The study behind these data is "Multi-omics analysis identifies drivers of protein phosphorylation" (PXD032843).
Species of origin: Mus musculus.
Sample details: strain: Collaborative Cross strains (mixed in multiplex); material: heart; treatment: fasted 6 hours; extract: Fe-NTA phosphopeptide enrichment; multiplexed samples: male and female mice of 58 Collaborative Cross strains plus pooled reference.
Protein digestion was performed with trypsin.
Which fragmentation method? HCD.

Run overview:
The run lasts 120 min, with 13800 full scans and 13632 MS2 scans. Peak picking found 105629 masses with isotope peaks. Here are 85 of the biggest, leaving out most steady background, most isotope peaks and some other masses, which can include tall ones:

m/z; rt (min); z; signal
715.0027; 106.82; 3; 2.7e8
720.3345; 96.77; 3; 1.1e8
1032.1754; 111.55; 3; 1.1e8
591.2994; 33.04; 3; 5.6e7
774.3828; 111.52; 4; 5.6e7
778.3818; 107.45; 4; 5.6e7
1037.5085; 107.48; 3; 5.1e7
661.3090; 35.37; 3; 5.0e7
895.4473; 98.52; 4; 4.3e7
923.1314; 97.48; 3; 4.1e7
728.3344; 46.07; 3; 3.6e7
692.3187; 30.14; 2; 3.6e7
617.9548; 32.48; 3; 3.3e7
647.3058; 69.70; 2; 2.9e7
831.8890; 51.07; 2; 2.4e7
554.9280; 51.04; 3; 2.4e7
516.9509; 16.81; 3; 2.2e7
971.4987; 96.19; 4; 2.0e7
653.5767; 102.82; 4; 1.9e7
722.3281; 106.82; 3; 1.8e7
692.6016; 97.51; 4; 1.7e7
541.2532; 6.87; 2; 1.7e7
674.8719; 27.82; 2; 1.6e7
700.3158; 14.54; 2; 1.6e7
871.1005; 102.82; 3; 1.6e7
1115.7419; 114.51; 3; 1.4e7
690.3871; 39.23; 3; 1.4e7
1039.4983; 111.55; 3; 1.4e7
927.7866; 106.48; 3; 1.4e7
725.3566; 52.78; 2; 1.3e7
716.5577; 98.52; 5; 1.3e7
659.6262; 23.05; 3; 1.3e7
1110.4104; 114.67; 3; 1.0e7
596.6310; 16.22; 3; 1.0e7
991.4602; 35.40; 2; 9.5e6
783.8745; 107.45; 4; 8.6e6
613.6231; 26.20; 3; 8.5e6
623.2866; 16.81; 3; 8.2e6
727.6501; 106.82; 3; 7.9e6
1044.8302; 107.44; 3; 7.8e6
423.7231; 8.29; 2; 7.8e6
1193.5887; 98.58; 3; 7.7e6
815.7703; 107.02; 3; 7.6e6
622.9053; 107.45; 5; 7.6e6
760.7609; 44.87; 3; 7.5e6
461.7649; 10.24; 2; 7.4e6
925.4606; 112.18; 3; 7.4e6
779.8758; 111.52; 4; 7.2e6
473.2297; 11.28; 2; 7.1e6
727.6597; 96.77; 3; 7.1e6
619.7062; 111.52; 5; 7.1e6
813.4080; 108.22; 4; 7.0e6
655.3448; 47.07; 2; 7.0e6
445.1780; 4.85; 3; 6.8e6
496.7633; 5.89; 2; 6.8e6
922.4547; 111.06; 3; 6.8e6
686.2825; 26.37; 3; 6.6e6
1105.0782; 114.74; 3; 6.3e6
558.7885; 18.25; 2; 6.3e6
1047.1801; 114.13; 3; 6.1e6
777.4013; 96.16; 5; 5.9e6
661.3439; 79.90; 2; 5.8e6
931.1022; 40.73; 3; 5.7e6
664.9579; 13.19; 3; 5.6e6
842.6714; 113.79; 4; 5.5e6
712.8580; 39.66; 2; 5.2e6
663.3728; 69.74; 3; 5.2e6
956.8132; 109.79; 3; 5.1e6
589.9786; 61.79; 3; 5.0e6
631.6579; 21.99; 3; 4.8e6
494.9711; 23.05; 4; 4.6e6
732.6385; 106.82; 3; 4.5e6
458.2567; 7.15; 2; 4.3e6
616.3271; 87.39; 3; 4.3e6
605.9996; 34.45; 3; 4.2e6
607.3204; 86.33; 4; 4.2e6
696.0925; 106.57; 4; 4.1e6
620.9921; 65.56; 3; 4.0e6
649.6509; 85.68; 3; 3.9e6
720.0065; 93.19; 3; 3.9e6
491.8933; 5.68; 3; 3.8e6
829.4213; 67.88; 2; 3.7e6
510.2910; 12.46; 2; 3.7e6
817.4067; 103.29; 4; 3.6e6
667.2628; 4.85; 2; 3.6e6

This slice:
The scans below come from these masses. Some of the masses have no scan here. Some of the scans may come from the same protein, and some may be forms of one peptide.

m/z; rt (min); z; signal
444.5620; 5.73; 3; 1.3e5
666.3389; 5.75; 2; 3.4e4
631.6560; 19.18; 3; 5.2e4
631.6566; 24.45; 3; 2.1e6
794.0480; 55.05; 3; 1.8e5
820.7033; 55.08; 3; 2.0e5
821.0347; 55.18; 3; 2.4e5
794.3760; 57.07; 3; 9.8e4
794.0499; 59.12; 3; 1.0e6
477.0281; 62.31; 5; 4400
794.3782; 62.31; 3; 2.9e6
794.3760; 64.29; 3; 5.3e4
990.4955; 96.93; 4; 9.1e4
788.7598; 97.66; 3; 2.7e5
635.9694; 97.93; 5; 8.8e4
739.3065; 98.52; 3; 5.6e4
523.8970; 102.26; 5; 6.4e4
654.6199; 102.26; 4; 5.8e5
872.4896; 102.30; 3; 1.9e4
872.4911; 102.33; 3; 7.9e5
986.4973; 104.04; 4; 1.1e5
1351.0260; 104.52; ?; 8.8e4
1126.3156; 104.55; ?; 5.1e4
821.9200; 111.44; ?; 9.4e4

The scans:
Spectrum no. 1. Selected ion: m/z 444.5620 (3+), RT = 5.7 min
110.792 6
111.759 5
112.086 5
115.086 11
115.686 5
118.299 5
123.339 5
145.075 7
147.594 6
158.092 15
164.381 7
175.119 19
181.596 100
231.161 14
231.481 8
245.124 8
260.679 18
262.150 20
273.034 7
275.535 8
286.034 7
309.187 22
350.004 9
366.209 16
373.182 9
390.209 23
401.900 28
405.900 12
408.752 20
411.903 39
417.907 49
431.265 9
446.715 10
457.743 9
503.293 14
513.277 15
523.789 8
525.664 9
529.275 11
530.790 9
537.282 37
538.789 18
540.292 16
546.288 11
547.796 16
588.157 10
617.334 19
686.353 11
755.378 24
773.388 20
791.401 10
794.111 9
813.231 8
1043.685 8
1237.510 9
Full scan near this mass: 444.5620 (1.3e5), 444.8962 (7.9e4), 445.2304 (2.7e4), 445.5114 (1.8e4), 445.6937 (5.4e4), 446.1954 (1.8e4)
Peptide: (tmtpro)-RSS(ph)NLQSR, 85%; else (tmtpro)-RS(ph)SNLQSR, 10%
Localization is not certain.
From: LIM domain-binding protein 3 (Ldb3, Q9JKS4)
Assigned peaks (first sequence): y1 175.119, y2 262.150, y3 390.209, y4 503.293, y5 617.334, b1++ 231.161, y1-NH3 158.092, y2-NH3 245.124, y3-NH3 373.182, y6-H3PO4 686.353, y7-H3PO4 773.388, b3-H3PO4++ 309.187, b4-H3PO4++ 366.209, p-H3PO4+++ 411.903, immonium R-NH3 112.086

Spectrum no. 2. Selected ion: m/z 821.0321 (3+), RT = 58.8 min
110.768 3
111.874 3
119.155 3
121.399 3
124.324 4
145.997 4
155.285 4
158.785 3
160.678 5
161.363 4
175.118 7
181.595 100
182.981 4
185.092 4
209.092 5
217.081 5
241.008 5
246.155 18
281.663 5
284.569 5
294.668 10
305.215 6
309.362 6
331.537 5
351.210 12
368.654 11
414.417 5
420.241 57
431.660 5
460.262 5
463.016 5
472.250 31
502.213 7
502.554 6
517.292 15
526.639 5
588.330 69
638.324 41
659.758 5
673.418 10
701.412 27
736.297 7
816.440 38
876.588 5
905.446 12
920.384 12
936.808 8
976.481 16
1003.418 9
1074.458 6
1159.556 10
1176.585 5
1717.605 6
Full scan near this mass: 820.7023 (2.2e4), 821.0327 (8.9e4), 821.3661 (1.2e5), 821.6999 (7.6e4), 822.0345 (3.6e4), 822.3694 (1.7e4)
Peptide: (tmtpro)-DPALDTNGSLAT(ph)PSPS(ph)PEAR at M+1, 60%; else (tmtpro)-DPALDT(ph)N(deam)GSLATPSPS(ph)PEAR, 20%; else (tmtpro)-DPALDTNGSLATPS(ph)PS(ph)PEAR at M+1, 10%
From: LIM domain-binding protein 3 (Ldb3, Q9JKS4)
Assigned peaks (first sequence): y1 175.118, y2 246.155, y4 472.250, y6 736.297, y6++ 368.654, y8 920.384, b1 420.241, b2 517.292, b3 588.330, b4 701.412, b5 816.440, y6-H3PO4 638.324, y9-H3PO4 1003.418, y9-H3PO4++ 502.213, y10-H3PO4 1074.458, a4 673.418, int PS 185.092, int DT 217.081, cleaved tag 305.215

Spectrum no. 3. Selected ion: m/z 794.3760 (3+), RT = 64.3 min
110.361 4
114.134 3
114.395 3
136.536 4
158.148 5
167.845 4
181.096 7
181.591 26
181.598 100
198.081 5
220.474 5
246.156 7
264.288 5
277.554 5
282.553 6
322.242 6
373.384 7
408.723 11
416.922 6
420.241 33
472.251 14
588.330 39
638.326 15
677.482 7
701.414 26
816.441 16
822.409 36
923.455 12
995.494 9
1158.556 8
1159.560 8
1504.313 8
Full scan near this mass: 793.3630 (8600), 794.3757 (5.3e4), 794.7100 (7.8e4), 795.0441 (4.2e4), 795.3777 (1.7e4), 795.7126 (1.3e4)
Peptide: (tmtpro)-DPALDTNGSLATPSPS(ph)PEAR at M+1, 75%; else (tmtpro)-DPALDTNGSLATPS(ph)PSPEAR at M+1, 5%
Localization is not certain.
From: LIM domain-binding protein 3 (Ldb3, Q9JKS4), if the peptide is right
Assigned peaks (first sequence): y2 246.156, y4 472.251, b1 420.241, b3 588.330, b4 701.414, b5 816.441, y6-H3PO4 638.326, y8-H3PO4 822.409, y9-H3PO4 923.455, b9-NH3 1158.556, b9-NH3 iso1 1159.560

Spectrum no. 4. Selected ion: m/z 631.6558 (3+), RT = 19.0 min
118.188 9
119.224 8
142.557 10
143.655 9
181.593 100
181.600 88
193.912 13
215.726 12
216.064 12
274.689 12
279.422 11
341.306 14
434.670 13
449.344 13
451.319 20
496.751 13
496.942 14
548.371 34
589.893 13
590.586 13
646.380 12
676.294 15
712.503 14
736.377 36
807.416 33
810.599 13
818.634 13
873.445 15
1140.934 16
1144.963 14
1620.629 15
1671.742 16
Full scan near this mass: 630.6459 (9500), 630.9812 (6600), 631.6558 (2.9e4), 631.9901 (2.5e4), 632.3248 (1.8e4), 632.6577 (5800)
Peptide: (tmtpro)-ASSEGAQGSVS(ph)PK(tmtpro), 80%; else (tmtpro)-ASSEGAQGS(ph)VSPK(tmtpro), 10%
Localization is not certain.
From: LIM domain-binding protein 3 (Ldb3, Q9JKS4)
Assigned peaks (first sequence): y1 451.319, y2 548.371, y2++ 274.689, b5 736.377, b6 807.416

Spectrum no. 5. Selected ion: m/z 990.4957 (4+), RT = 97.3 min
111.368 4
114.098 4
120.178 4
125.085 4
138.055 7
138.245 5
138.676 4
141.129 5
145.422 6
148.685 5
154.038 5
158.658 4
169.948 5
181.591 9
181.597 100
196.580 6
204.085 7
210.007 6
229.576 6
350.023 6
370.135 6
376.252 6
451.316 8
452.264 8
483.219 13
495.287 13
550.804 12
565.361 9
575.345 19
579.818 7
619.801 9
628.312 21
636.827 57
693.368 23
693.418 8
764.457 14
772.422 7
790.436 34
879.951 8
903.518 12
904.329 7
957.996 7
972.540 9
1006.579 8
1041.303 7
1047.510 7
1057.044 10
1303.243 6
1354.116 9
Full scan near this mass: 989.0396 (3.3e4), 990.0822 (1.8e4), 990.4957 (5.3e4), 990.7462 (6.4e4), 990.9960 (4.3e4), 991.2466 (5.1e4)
Peptide: (tmtpro)-AAQSQLS(ph)QGDLVVAIDGVNTDTM(ox)THLEAQNK(tmtpro), 90%
From: LIM domain-binding protein 3 (Ldb3, Q9JKS4)
Assigned peaks: y1 451.316, y2 565.361, y3 693.418, y4 764.457, y6 1006.579, y16++ 1047.510, b1 376.252, b3 575.345, b5 790.436, b6 903.518, b5-H2O 772.422, b7-H3PO4 972.540

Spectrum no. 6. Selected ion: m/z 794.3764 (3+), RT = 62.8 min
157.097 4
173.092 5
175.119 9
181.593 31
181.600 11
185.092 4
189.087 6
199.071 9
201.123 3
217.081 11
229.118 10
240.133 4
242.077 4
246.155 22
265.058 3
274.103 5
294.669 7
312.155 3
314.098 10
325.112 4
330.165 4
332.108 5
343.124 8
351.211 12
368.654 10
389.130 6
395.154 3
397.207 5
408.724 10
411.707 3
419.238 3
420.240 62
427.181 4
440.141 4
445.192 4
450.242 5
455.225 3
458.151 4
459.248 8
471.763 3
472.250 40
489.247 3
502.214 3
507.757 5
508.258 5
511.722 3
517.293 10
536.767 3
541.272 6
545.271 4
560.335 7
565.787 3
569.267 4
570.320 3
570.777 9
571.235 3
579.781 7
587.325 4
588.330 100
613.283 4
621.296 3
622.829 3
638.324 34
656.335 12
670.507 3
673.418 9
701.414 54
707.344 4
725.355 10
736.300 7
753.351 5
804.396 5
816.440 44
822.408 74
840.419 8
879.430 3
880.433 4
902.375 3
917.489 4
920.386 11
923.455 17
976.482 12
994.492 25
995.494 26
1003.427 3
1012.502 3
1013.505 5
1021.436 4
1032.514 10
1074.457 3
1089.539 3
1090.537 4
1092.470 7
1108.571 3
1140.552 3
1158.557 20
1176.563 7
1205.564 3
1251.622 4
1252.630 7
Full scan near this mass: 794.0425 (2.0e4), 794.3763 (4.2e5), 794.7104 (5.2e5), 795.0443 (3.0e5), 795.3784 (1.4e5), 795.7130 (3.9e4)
Peptide: (tmtpro)-DPALDTN(deam)GSLATPSPS(ph)PEAR, 90%
From: LIM domain-binding protein 3 (Ldb3, Q9JKS4)
Assigned peaks: y1 175.119, y2 246.155, y4 472.250, y6 736.300, y6++ 368.654, y8 920.386, y9 1021.436, y10 1092.470, y11 1205.564, b1 420.240, b2 517.293, b3 588.330, b4 701.414, b5 816.440, b6 917.489, b7 1032.514, b8 1089.539, b9 1176.563, y4-NH3 455.225, y5-H3PO4 541.272, y6-H3PO4 638.324, y7-H3PO4 725.355, y8-H3PO4 822.408, y8-H2O 902.375, y8-H3PO4++ 411.707, y9-H3PO4 923.455, y9-H2O 1003.427, y9-H2O++ 502.214, y10-H3PO4 994.492, y10-H2O 1074.457, y13-H3PO4 1251.622, b3-H2O 570.320, b9-H2O 1158.557, a3 560.335, a4 673.418, int PS-CO 157.097, int AT 173.092, int PS 185.092, int DT-CO 189.087, int DT-H2O 199.071, int SL 201.123, int DT 217.081, int LD 229.118, int PS(ph) 265.058, int TN(deam)G 274.103, int LDT-H2O 312.155, int DTN(deam)-H2O 314.098, int LDT 330.165, int DTN(deam) 332.108, int DTN(deam)G 389.130, int PALD 397.207, int LDTN(deam) 445.192, int PALDTN(deam) 613.283, y10-H3PO4 iso1 995.494, y13-H3PO4 iso1 1252.630

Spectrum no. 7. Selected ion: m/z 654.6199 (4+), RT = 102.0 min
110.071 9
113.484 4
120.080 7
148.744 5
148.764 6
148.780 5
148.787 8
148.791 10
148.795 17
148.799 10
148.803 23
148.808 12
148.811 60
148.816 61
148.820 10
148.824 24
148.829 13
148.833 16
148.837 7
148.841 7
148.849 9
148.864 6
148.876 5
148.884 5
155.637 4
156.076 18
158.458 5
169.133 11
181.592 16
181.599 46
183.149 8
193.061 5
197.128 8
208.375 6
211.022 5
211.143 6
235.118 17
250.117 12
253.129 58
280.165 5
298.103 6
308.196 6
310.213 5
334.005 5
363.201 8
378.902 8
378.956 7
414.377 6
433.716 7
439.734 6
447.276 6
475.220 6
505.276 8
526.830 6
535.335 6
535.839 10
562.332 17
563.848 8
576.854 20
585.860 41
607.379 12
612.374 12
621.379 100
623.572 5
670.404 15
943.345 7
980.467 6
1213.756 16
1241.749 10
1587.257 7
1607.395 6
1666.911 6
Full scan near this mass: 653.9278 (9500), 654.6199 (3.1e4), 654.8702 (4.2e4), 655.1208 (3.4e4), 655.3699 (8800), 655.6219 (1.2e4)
Peptide: (tmtpro)-RPIPISTTAPPIQS(ph)PLPVIPH, 85%
From: LIM domain-binding protein 3 (Ldb3, Q9JKS4)
Assigned peaks: y1 156.076, y2 253.129, y5 562.332, b7++ 535.335, b8++ 585.860, b9 1241.749, b9++ 621.379, y2-H2O 235.118, b8-H2O++ 576.854, b9-H2O++ 612.374, a9 1213.756, int PIP 308.196, int LPV 310.213, immonium H 110.071

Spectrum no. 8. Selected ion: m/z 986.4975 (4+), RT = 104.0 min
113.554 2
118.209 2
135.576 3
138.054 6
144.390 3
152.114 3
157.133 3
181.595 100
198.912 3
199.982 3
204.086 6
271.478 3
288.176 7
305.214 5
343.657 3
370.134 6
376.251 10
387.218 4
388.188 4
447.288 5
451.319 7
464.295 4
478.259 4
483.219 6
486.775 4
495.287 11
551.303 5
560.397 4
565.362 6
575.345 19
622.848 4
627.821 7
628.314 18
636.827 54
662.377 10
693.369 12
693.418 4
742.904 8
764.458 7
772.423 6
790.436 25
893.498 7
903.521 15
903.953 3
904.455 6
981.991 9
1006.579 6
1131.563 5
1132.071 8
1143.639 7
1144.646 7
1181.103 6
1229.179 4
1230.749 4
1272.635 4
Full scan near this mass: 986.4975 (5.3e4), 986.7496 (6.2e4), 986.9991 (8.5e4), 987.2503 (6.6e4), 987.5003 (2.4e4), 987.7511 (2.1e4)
Against scan 5, the neutral mass is about 15.99 Da lighter. Recurring here: that scan's b3, b5, b6, y1, y2, y3, y4 and y6.
Peptide: (tmtpro)-AAQSQLS(ph)QGDLVVAIDGVNTDTMTHLEAQNK(tmtpro), 99%
From: LIM domain-binding protein 3 (Ldb3, Q9JKS4)
Assigned peaks: y1 451.319, y2 565.362, y3 693.418, y4 764.458, y5 893.498, y6 1006.579, y7 1143.639, y8++ 622.848, y13++ 903.953, y15++ 981.991, y18++ 1131.563, y19++ 1181.103, b1 376.251, b2 447.288, b3 575.345, b4 662.377, b5 790.436, b6 903.521, y6-NH3++ 495.287, b5-H2O 772.423, cleaved tag 305.214, y13++ iso1 904.455, y18++ iso1 1132.071, y7 iso1 1144.646

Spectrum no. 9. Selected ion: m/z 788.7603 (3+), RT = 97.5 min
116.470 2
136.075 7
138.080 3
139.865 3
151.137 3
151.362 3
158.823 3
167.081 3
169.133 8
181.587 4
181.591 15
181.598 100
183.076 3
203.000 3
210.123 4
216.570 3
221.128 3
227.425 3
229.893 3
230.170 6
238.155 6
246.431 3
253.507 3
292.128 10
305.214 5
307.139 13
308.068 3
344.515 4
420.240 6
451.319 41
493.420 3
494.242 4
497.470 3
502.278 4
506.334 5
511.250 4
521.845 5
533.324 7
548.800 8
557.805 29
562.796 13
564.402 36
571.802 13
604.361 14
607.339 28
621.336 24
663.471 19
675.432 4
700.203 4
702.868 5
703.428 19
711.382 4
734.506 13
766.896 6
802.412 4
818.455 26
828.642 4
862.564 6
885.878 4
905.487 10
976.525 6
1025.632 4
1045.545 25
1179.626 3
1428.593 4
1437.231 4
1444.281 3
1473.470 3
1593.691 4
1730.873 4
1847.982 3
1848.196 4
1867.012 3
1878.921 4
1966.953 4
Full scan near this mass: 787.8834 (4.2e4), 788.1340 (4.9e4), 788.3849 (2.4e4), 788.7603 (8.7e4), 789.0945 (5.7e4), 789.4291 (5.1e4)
Peptide: (tmtpro)-DLAVDSAS(ph)PVYQAVIK(tmtpro), 99%
From: LIM domain-binding protein 3 (Ldb3, Q9JKS4)
Assigned peaks: y1 451.319, y2 564.402, y3 663.471, y4 734.506, y5 862.564, y6 1025.632, b1 420.240, b2 533.324, b3 604.361, b4 703.428, b5 818.455, b6 905.487, b7 976.525, b8-H3PO4 1045.545, a4 675.432, immonium Y 136.075, cleaved tag 305.214

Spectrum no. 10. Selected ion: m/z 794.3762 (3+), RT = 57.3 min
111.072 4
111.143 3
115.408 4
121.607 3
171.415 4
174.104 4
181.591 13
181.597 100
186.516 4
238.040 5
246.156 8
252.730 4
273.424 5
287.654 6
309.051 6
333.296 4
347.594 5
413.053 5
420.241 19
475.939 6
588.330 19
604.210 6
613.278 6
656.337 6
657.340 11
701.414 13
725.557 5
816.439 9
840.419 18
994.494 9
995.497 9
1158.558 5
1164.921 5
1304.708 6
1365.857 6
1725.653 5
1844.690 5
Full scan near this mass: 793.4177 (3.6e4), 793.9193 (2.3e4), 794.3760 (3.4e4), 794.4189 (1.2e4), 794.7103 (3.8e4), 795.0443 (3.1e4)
Same precursor as scan 6, but 5 min earlier. A modification may sit on another residue here, which would move the fragments between the two sites. Shared peaks include scan 6's b1, b3, b4, b5 and y2.
Peptide: (tmtpro)-DPALDT(ph)N(deam)GSLATPSPSPEAR, 85%
From: LIM domain-binding protein 3 (Ldb3, Q9JKS4)
Assigned peaks: y2 246.156, y6 656.337, y8 840.419, b1 420.241, b3 588.330, b4 701.414, b5 816.439, y10-H2O 994.494, b9-H3PO4 1158.558, y10-H2O iso1 995.497

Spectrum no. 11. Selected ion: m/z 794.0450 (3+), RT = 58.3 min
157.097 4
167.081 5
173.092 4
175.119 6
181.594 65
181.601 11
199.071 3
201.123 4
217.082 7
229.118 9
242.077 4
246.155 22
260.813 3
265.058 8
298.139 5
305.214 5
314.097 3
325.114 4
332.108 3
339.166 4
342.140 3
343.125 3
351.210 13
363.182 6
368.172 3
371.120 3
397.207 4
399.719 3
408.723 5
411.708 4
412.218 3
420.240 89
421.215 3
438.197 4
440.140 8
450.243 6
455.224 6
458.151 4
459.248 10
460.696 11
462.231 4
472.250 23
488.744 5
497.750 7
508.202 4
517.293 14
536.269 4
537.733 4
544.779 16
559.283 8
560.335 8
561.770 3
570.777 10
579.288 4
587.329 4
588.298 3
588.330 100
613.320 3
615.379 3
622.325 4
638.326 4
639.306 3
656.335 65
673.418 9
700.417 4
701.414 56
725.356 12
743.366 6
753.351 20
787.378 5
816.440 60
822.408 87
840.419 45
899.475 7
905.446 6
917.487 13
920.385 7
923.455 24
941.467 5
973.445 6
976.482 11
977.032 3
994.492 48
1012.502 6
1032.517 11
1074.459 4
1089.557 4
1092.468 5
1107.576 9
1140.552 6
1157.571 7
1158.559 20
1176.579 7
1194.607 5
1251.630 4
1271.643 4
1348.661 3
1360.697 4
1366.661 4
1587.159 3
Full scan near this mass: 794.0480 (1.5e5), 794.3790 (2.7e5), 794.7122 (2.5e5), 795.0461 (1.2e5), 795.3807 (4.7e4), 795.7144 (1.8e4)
Relative to scan 10, this peptide measures about 0.99 Da lighter. The peaks in common include scan 10's b1, b3, b4, b5, y2 and y6.
Peptide: (tmtpro)-DPALDTNGSLATPS(ph)PSPEAR, 98%
From: LIM domain-binding protein 3 (Ldb3, Q9JKS4)
Assigned peaks: y1 175.119, y2 246.155, y4 472.250, y5 559.283, y6 656.335, y8 920.385, y8++ 460.696, y10 1092.468, b1 420.240, b2 517.293, b3 588.330, b4 701.414, b5 816.440, b6 917.487, y4-NH3 455.224, y6-H2O 638.326, y6-NH3 639.306, y7-H3PO4 725.356, y7-H3PO4++ 363.182, y8-H3PO4 822.408, y8-H3PO4++ 411.708, y9-H3PO4 923.455, y9-H3PO4++ 462.231, y10-H3PO4 994.492, y10-H2O 1074.459, y10-H3PO4++ 497.750, y10-H2O++ 537.733, y11-H3PO4 1107.576, y12-H3PO4 1194.607, y13-H3PO4 1251.630, b6-H2O 899.475, b9-H2O 1157.571, b9-NH3 1158.559, b10-NH3 1271.643, a3 560.335, a4 673.418, int AT 173.092, int DT-H2O 199.071, int SL 201.123, int DT 217.082, int LD 229.118, int PS(ph) 265.058, int PEA 298.139, int PALD 397.207, cleaved tag 305.214

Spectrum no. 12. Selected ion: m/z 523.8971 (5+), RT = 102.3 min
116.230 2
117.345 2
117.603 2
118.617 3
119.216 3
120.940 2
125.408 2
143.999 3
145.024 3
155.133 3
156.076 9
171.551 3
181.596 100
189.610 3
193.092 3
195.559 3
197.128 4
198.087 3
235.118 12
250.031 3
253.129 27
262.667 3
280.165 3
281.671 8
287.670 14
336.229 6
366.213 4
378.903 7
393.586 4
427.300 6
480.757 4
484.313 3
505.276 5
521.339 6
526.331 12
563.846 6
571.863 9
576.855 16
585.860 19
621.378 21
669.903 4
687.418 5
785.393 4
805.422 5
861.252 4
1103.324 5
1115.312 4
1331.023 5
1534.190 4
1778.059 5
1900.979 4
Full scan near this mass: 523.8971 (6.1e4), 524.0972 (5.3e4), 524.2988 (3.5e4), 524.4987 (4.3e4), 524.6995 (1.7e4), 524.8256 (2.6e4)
The same neutral mass as scan 7, at another charge and at about the same time. Recurring here: that scan's b8++, b9++, y1 and y2.
Peptide: (tmtpro)-RPIPISTTAPPIQS(ph)PLPVIPH, 90%
From: LIM domain-binding protein 3 (Ldb3, Q9JKS4)
Assigned peaks: y1 156.076, y2 253.129, y3 366.213, y5++ 281.671, b3++ 336.229, b8++ 585.860, b9++ 621.378, b10++ 669.903, y2-H2O 235.118, b7-H2O++ 526.331, b8-H2O++ 576.855

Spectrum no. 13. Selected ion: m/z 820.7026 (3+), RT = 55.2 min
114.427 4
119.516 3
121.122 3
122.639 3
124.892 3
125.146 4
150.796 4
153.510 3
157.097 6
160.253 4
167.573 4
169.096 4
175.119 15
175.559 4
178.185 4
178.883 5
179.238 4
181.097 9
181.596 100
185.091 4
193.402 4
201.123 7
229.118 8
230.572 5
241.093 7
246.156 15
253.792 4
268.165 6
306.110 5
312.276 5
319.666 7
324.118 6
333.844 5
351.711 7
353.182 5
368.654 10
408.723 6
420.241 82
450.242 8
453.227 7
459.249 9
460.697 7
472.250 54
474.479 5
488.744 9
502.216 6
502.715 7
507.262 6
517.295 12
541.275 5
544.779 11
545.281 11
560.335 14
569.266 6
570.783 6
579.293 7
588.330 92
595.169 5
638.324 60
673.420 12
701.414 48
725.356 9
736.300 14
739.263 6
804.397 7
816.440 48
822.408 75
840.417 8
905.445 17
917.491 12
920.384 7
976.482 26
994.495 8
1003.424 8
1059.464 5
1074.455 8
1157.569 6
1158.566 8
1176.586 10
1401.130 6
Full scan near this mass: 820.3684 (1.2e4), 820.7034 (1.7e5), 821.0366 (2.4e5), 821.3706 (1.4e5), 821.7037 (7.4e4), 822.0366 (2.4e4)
Relative to scan 11, the neutral mass is about 79.97 Da heavier. Recurring here: scan 11's b4, b5, b6, y1, y2, y4, y8 and y8++. Moved by the same mass: that scan's y6 to 736.300.
Peptide: (tmtpro)-DPALDTNGSLAT(ph)PSPS(ph)PEAR, 75%; else (tmtpro)-DPALDTNGS(ph)LATPSPS(ph)PEAR, 25%
Localization is not certain.
From: LIM domain-binding protein 3 (Ldb3, Q9JKS4)
Assigned peaks (first sequence): y1 175.119, y2 246.156, y4 472.250, y6 736.300, y6++ 368.654, y8 920.384, y8++ 460.697, b1 420.241, b2 517.295, b3 588.330, b4 701.414, b5 816.440, b6 917.491, y5-H3PO4 541.275, y6-H3PO4 638.324, y6-H3PO4++ 319.666, y7-H3PO4 725.356, y8-H3PO4 822.408, y9-H3PO4 1003.424, y9-H3PO4++ 502.216, y10-H3PO4 1074.455, b9-H2O 1157.569, b9-NH3 1158.566, a3 560.335, a4 673.420, int PS-CO 157.097, int PA 169.096, int PS 185.091, int SL 201.123, int LD 229.118, y9-H3PO4++ iso1 502.715

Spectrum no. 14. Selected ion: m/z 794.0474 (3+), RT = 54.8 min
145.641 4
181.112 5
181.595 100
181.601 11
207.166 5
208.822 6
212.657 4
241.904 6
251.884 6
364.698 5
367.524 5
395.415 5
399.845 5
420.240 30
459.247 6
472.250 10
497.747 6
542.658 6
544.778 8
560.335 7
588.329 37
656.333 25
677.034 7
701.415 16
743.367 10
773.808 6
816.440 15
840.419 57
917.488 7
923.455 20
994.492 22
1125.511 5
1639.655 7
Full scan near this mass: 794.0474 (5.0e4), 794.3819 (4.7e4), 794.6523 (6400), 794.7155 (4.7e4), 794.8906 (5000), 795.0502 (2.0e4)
Same precursor as scan 11, but 3 min earlier. A modification may sit on another residue here, which would move the fragments between the two sites. Recurring here: that scan's b1, b3, b4, b5, b6, y4 and y6.
Peptide: (tmtpro)-DPALDTNGSLAT(ph)PSPSPEAR, 98%
From: LIM domain-binding protein 3 (Ldb3, Q9JKS4)
Assigned peaks: y4 472.250, y6 656.333, y7 743.367, y8 840.419, b1 420.240, b3 588.329, b4 701.415, b5 816.440, b6 917.488, y9-H3PO4 923.455, y10-H3PO4 994.492, y10-H3PO4++ 497.747, a3 560.335

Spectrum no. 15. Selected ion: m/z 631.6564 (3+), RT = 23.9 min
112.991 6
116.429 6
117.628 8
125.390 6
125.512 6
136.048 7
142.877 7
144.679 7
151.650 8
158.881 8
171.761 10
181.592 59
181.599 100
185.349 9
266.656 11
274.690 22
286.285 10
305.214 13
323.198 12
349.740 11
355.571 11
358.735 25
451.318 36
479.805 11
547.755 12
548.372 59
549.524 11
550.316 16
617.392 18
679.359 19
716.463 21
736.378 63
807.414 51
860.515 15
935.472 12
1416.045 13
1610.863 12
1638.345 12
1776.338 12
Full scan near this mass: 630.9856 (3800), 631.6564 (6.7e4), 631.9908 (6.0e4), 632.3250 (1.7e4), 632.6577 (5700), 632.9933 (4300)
Peptide: (tmtpro)-ASSEGAQGSVS(ph)PK(tmtpro), 99%
From: LIM domain-binding protein 3 (Ldb3, Q9JKS4)
Assigned peaks: y1 451.318, y2 548.372, y2++ 274.690, b3 550.316, b4 679.359, b5 736.378, b6 807.414, b7 935.472, y3-H3PO4 617.392, y4-H3PO4 716.463, y4-H3PO4++ 358.735, y6-H3PO4 860.515, cleaved tag 305.214

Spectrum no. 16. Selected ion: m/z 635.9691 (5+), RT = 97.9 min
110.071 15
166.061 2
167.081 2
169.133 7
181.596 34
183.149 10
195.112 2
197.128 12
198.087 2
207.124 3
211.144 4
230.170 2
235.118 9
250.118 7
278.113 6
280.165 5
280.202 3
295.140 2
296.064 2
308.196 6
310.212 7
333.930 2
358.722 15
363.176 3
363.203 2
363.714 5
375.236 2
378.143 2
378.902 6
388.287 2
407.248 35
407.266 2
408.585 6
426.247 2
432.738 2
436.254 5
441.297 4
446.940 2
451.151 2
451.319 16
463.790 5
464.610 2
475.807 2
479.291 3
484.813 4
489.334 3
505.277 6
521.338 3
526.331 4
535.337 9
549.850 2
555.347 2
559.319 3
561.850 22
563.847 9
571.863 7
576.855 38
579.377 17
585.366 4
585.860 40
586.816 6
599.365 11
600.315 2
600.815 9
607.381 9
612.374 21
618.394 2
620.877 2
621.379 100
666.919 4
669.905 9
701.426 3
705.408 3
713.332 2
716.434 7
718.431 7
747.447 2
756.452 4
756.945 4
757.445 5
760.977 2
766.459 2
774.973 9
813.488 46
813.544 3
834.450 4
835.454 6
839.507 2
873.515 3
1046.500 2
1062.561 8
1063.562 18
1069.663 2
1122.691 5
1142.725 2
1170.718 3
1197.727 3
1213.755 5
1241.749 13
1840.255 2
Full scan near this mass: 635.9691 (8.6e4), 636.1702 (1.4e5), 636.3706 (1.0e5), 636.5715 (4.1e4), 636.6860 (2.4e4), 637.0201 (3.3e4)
Against scan 7, this peptide measures about 560.36 Da heavier. The peaks in common include scan 7's b7++, b8++, b9 and b9++. Moved by the same mass: scan 7's y1 to 716.434 (y3 here), y2 to 813.488 (y4 here), y5 to 1122.691 (y7 here).
Peptide: (tmtpro)-RPIPISTTAPPIQS(ph)PLPVIPHQK(tmtpro), 98%
From: LIM domain-binding protein 3 (Ldb3, Q9JKS4)
Assigned peaks: y1 451.319, y2 579.377, y3 716.434, y3++ 358.722, y4 813.488, y4++ 407.248, y5++ 463.790, y7 1122.691, y7++ 561.850, y8++ 618.394, y9++ 666.919, b5++ 441.297, b6++ 484.813, b7 1069.663, b7++ 535.337, b8 1170.718, b8++ 585.860, b9 1241.749, b9++ 621.379, b10++ 669.905, b11++ 718.431, b12++ 774.973, y10-H3PO4++ 701.426, b6-H2O++ 475.807, b7-H2O++ 526.331, b8-H2O++ 576.855, b9-H2O++ 612.374, b12-NH3++ 766.459, b14-H3PO4++ 873.515, a8 1142.725, a9 1213.755, int PV-CO 169.133, int PI-CO 183.149, int PP 195.112, int PV 197.128, int PH-CO 207.124, int PI 211.144, int PH 235.118, int QS(ph) 296.064, int PIP 308.196, int LPV 310.212, int PHQ 363.176, int S(ph)PL 378.143, int PLPV 407.266, int PPIQ 436.254, immonium H 110.071

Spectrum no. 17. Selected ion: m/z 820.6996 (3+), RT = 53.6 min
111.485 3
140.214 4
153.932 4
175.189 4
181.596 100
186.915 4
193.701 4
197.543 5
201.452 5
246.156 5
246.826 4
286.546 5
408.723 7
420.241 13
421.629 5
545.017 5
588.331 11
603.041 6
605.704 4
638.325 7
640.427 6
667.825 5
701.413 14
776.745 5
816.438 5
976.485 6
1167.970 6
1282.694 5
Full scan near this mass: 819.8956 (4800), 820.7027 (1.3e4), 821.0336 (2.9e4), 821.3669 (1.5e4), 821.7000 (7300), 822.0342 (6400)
Peptide: (tmtpro)-DPALDTNGSLATPS(ph)PS(ph)PEAR, 40%; else (tmtpro)-DPALDTNGSLAT(ph)PSPS(ph)PEAR, 20%; else (tmtpro)-DPALDTNGS(ph)LATPSPS(ph)PEAR, 10%; else (tmtpro)-DPALDT(ph)NGSLATPSPS(ph)PEAR, 5%
Localization is not certain.
From: LIM domain-binding protein 3 (Ldb3, Q9JKS4), if the peptide is right
Assigned peaks (first sequence): y2 246.156, b1 420.241, b3 588.331, b4 701.413, b5 816.438, y6-H3PO4 638.325

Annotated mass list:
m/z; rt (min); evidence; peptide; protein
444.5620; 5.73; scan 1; (tmtpro)-RSS(ph)NLQSR (site uncertain); Ldb3
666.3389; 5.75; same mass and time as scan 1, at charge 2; (tmtpro)-RSS(ph)NLQSR (site uncertain); Ldb3
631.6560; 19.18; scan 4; (tmtpro)-ASSEGAQGSVS(ph)PK(tmtpro) (site uncertain); Ldb3
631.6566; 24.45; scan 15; (tmtpro)-ASSEGAQGSVS(ph)PK(tmtpro); Ldb3
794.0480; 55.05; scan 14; (tmtpro)-DPALDTNGSLAT(ph)PSPSPEAR; Ldb3
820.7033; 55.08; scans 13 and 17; (tmtpro)-DPALDTNGSLAT(ph)PSPS(ph)PEAR (site uncertain); Ldb3
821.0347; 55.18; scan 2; (tmtpro)-DPALDTNGSLAT(ph)PSPS(ph)PEAR at M+1 (modification uncertain); Ldb3
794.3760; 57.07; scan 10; (tmtpro)-DPALDT(ph)N(deam)GSLATPSPSPEAR; Ldb3
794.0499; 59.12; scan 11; (tmtpro)-DPALDTNGSLATPS(ph)PSPEAR; Ldb3
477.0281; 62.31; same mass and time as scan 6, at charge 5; (tmtpro)-DPALDTN(deam)GSLATPSPS(ph)PEAR; Ldb3
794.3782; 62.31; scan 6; (tmtpro)-DPALDTN(deam)GSLATPSPS(ph)PEAR; Ldb3
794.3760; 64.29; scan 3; (tmtpro)-DPALDTNGSLATPSPS(ph)PEAR at M+1 (uncertain); Ldb3, if the peptide is right
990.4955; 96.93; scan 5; (tmtpro)-AAQSQLS(ph)QGDLVVAIDGVNTDTM(ox)THLEAQNK(tmtpro); Ldb3
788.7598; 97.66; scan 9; (tmtpro)-DLAVDSAS(ph)PVYQAVIK(tmtpro); Ldb3
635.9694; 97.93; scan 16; (tmtpro)-RPIPISTTAPPIQS(ph)PLPVIPHQK(tmtpro); Ldb3
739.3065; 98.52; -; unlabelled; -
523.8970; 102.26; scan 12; (tmtpro)-RPIPISTTAPPIQS(ph)PLPVIPH; Ldb3
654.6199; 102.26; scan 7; (tmtpro)-RPIPISTTAPPIQS(ph)PLPVIPH; Ldb3
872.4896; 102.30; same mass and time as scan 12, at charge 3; (tmtpro)-RPIPISTTAPPIQS(ph)PLPVIPH; Ldb3
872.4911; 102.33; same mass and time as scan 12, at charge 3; (tmtpro)-RPIPISTTAPPIQS(ph)PLPVIPH; Ldb3
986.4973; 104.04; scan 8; (tmtpro)-AAQSQLS(ph)QGDLVVAIDGVNTDTMTHLEAQNK(tmtpro); Ldb3
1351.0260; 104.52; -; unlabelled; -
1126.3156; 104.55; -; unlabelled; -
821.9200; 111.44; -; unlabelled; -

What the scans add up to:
- Scans 1, 2, 4, 5, 6, 7, 8, 9, 10, 11, 12, 13, 14, 15 and 16: 7 peptides of LIM domain-binding protein 3 (Ldb3, Q9JKS4). These scans cover residues 38-68, 85-127, 169-181, 233-248 and 263-270 of its 723 residues. Scans 3 and 17 may belong here too.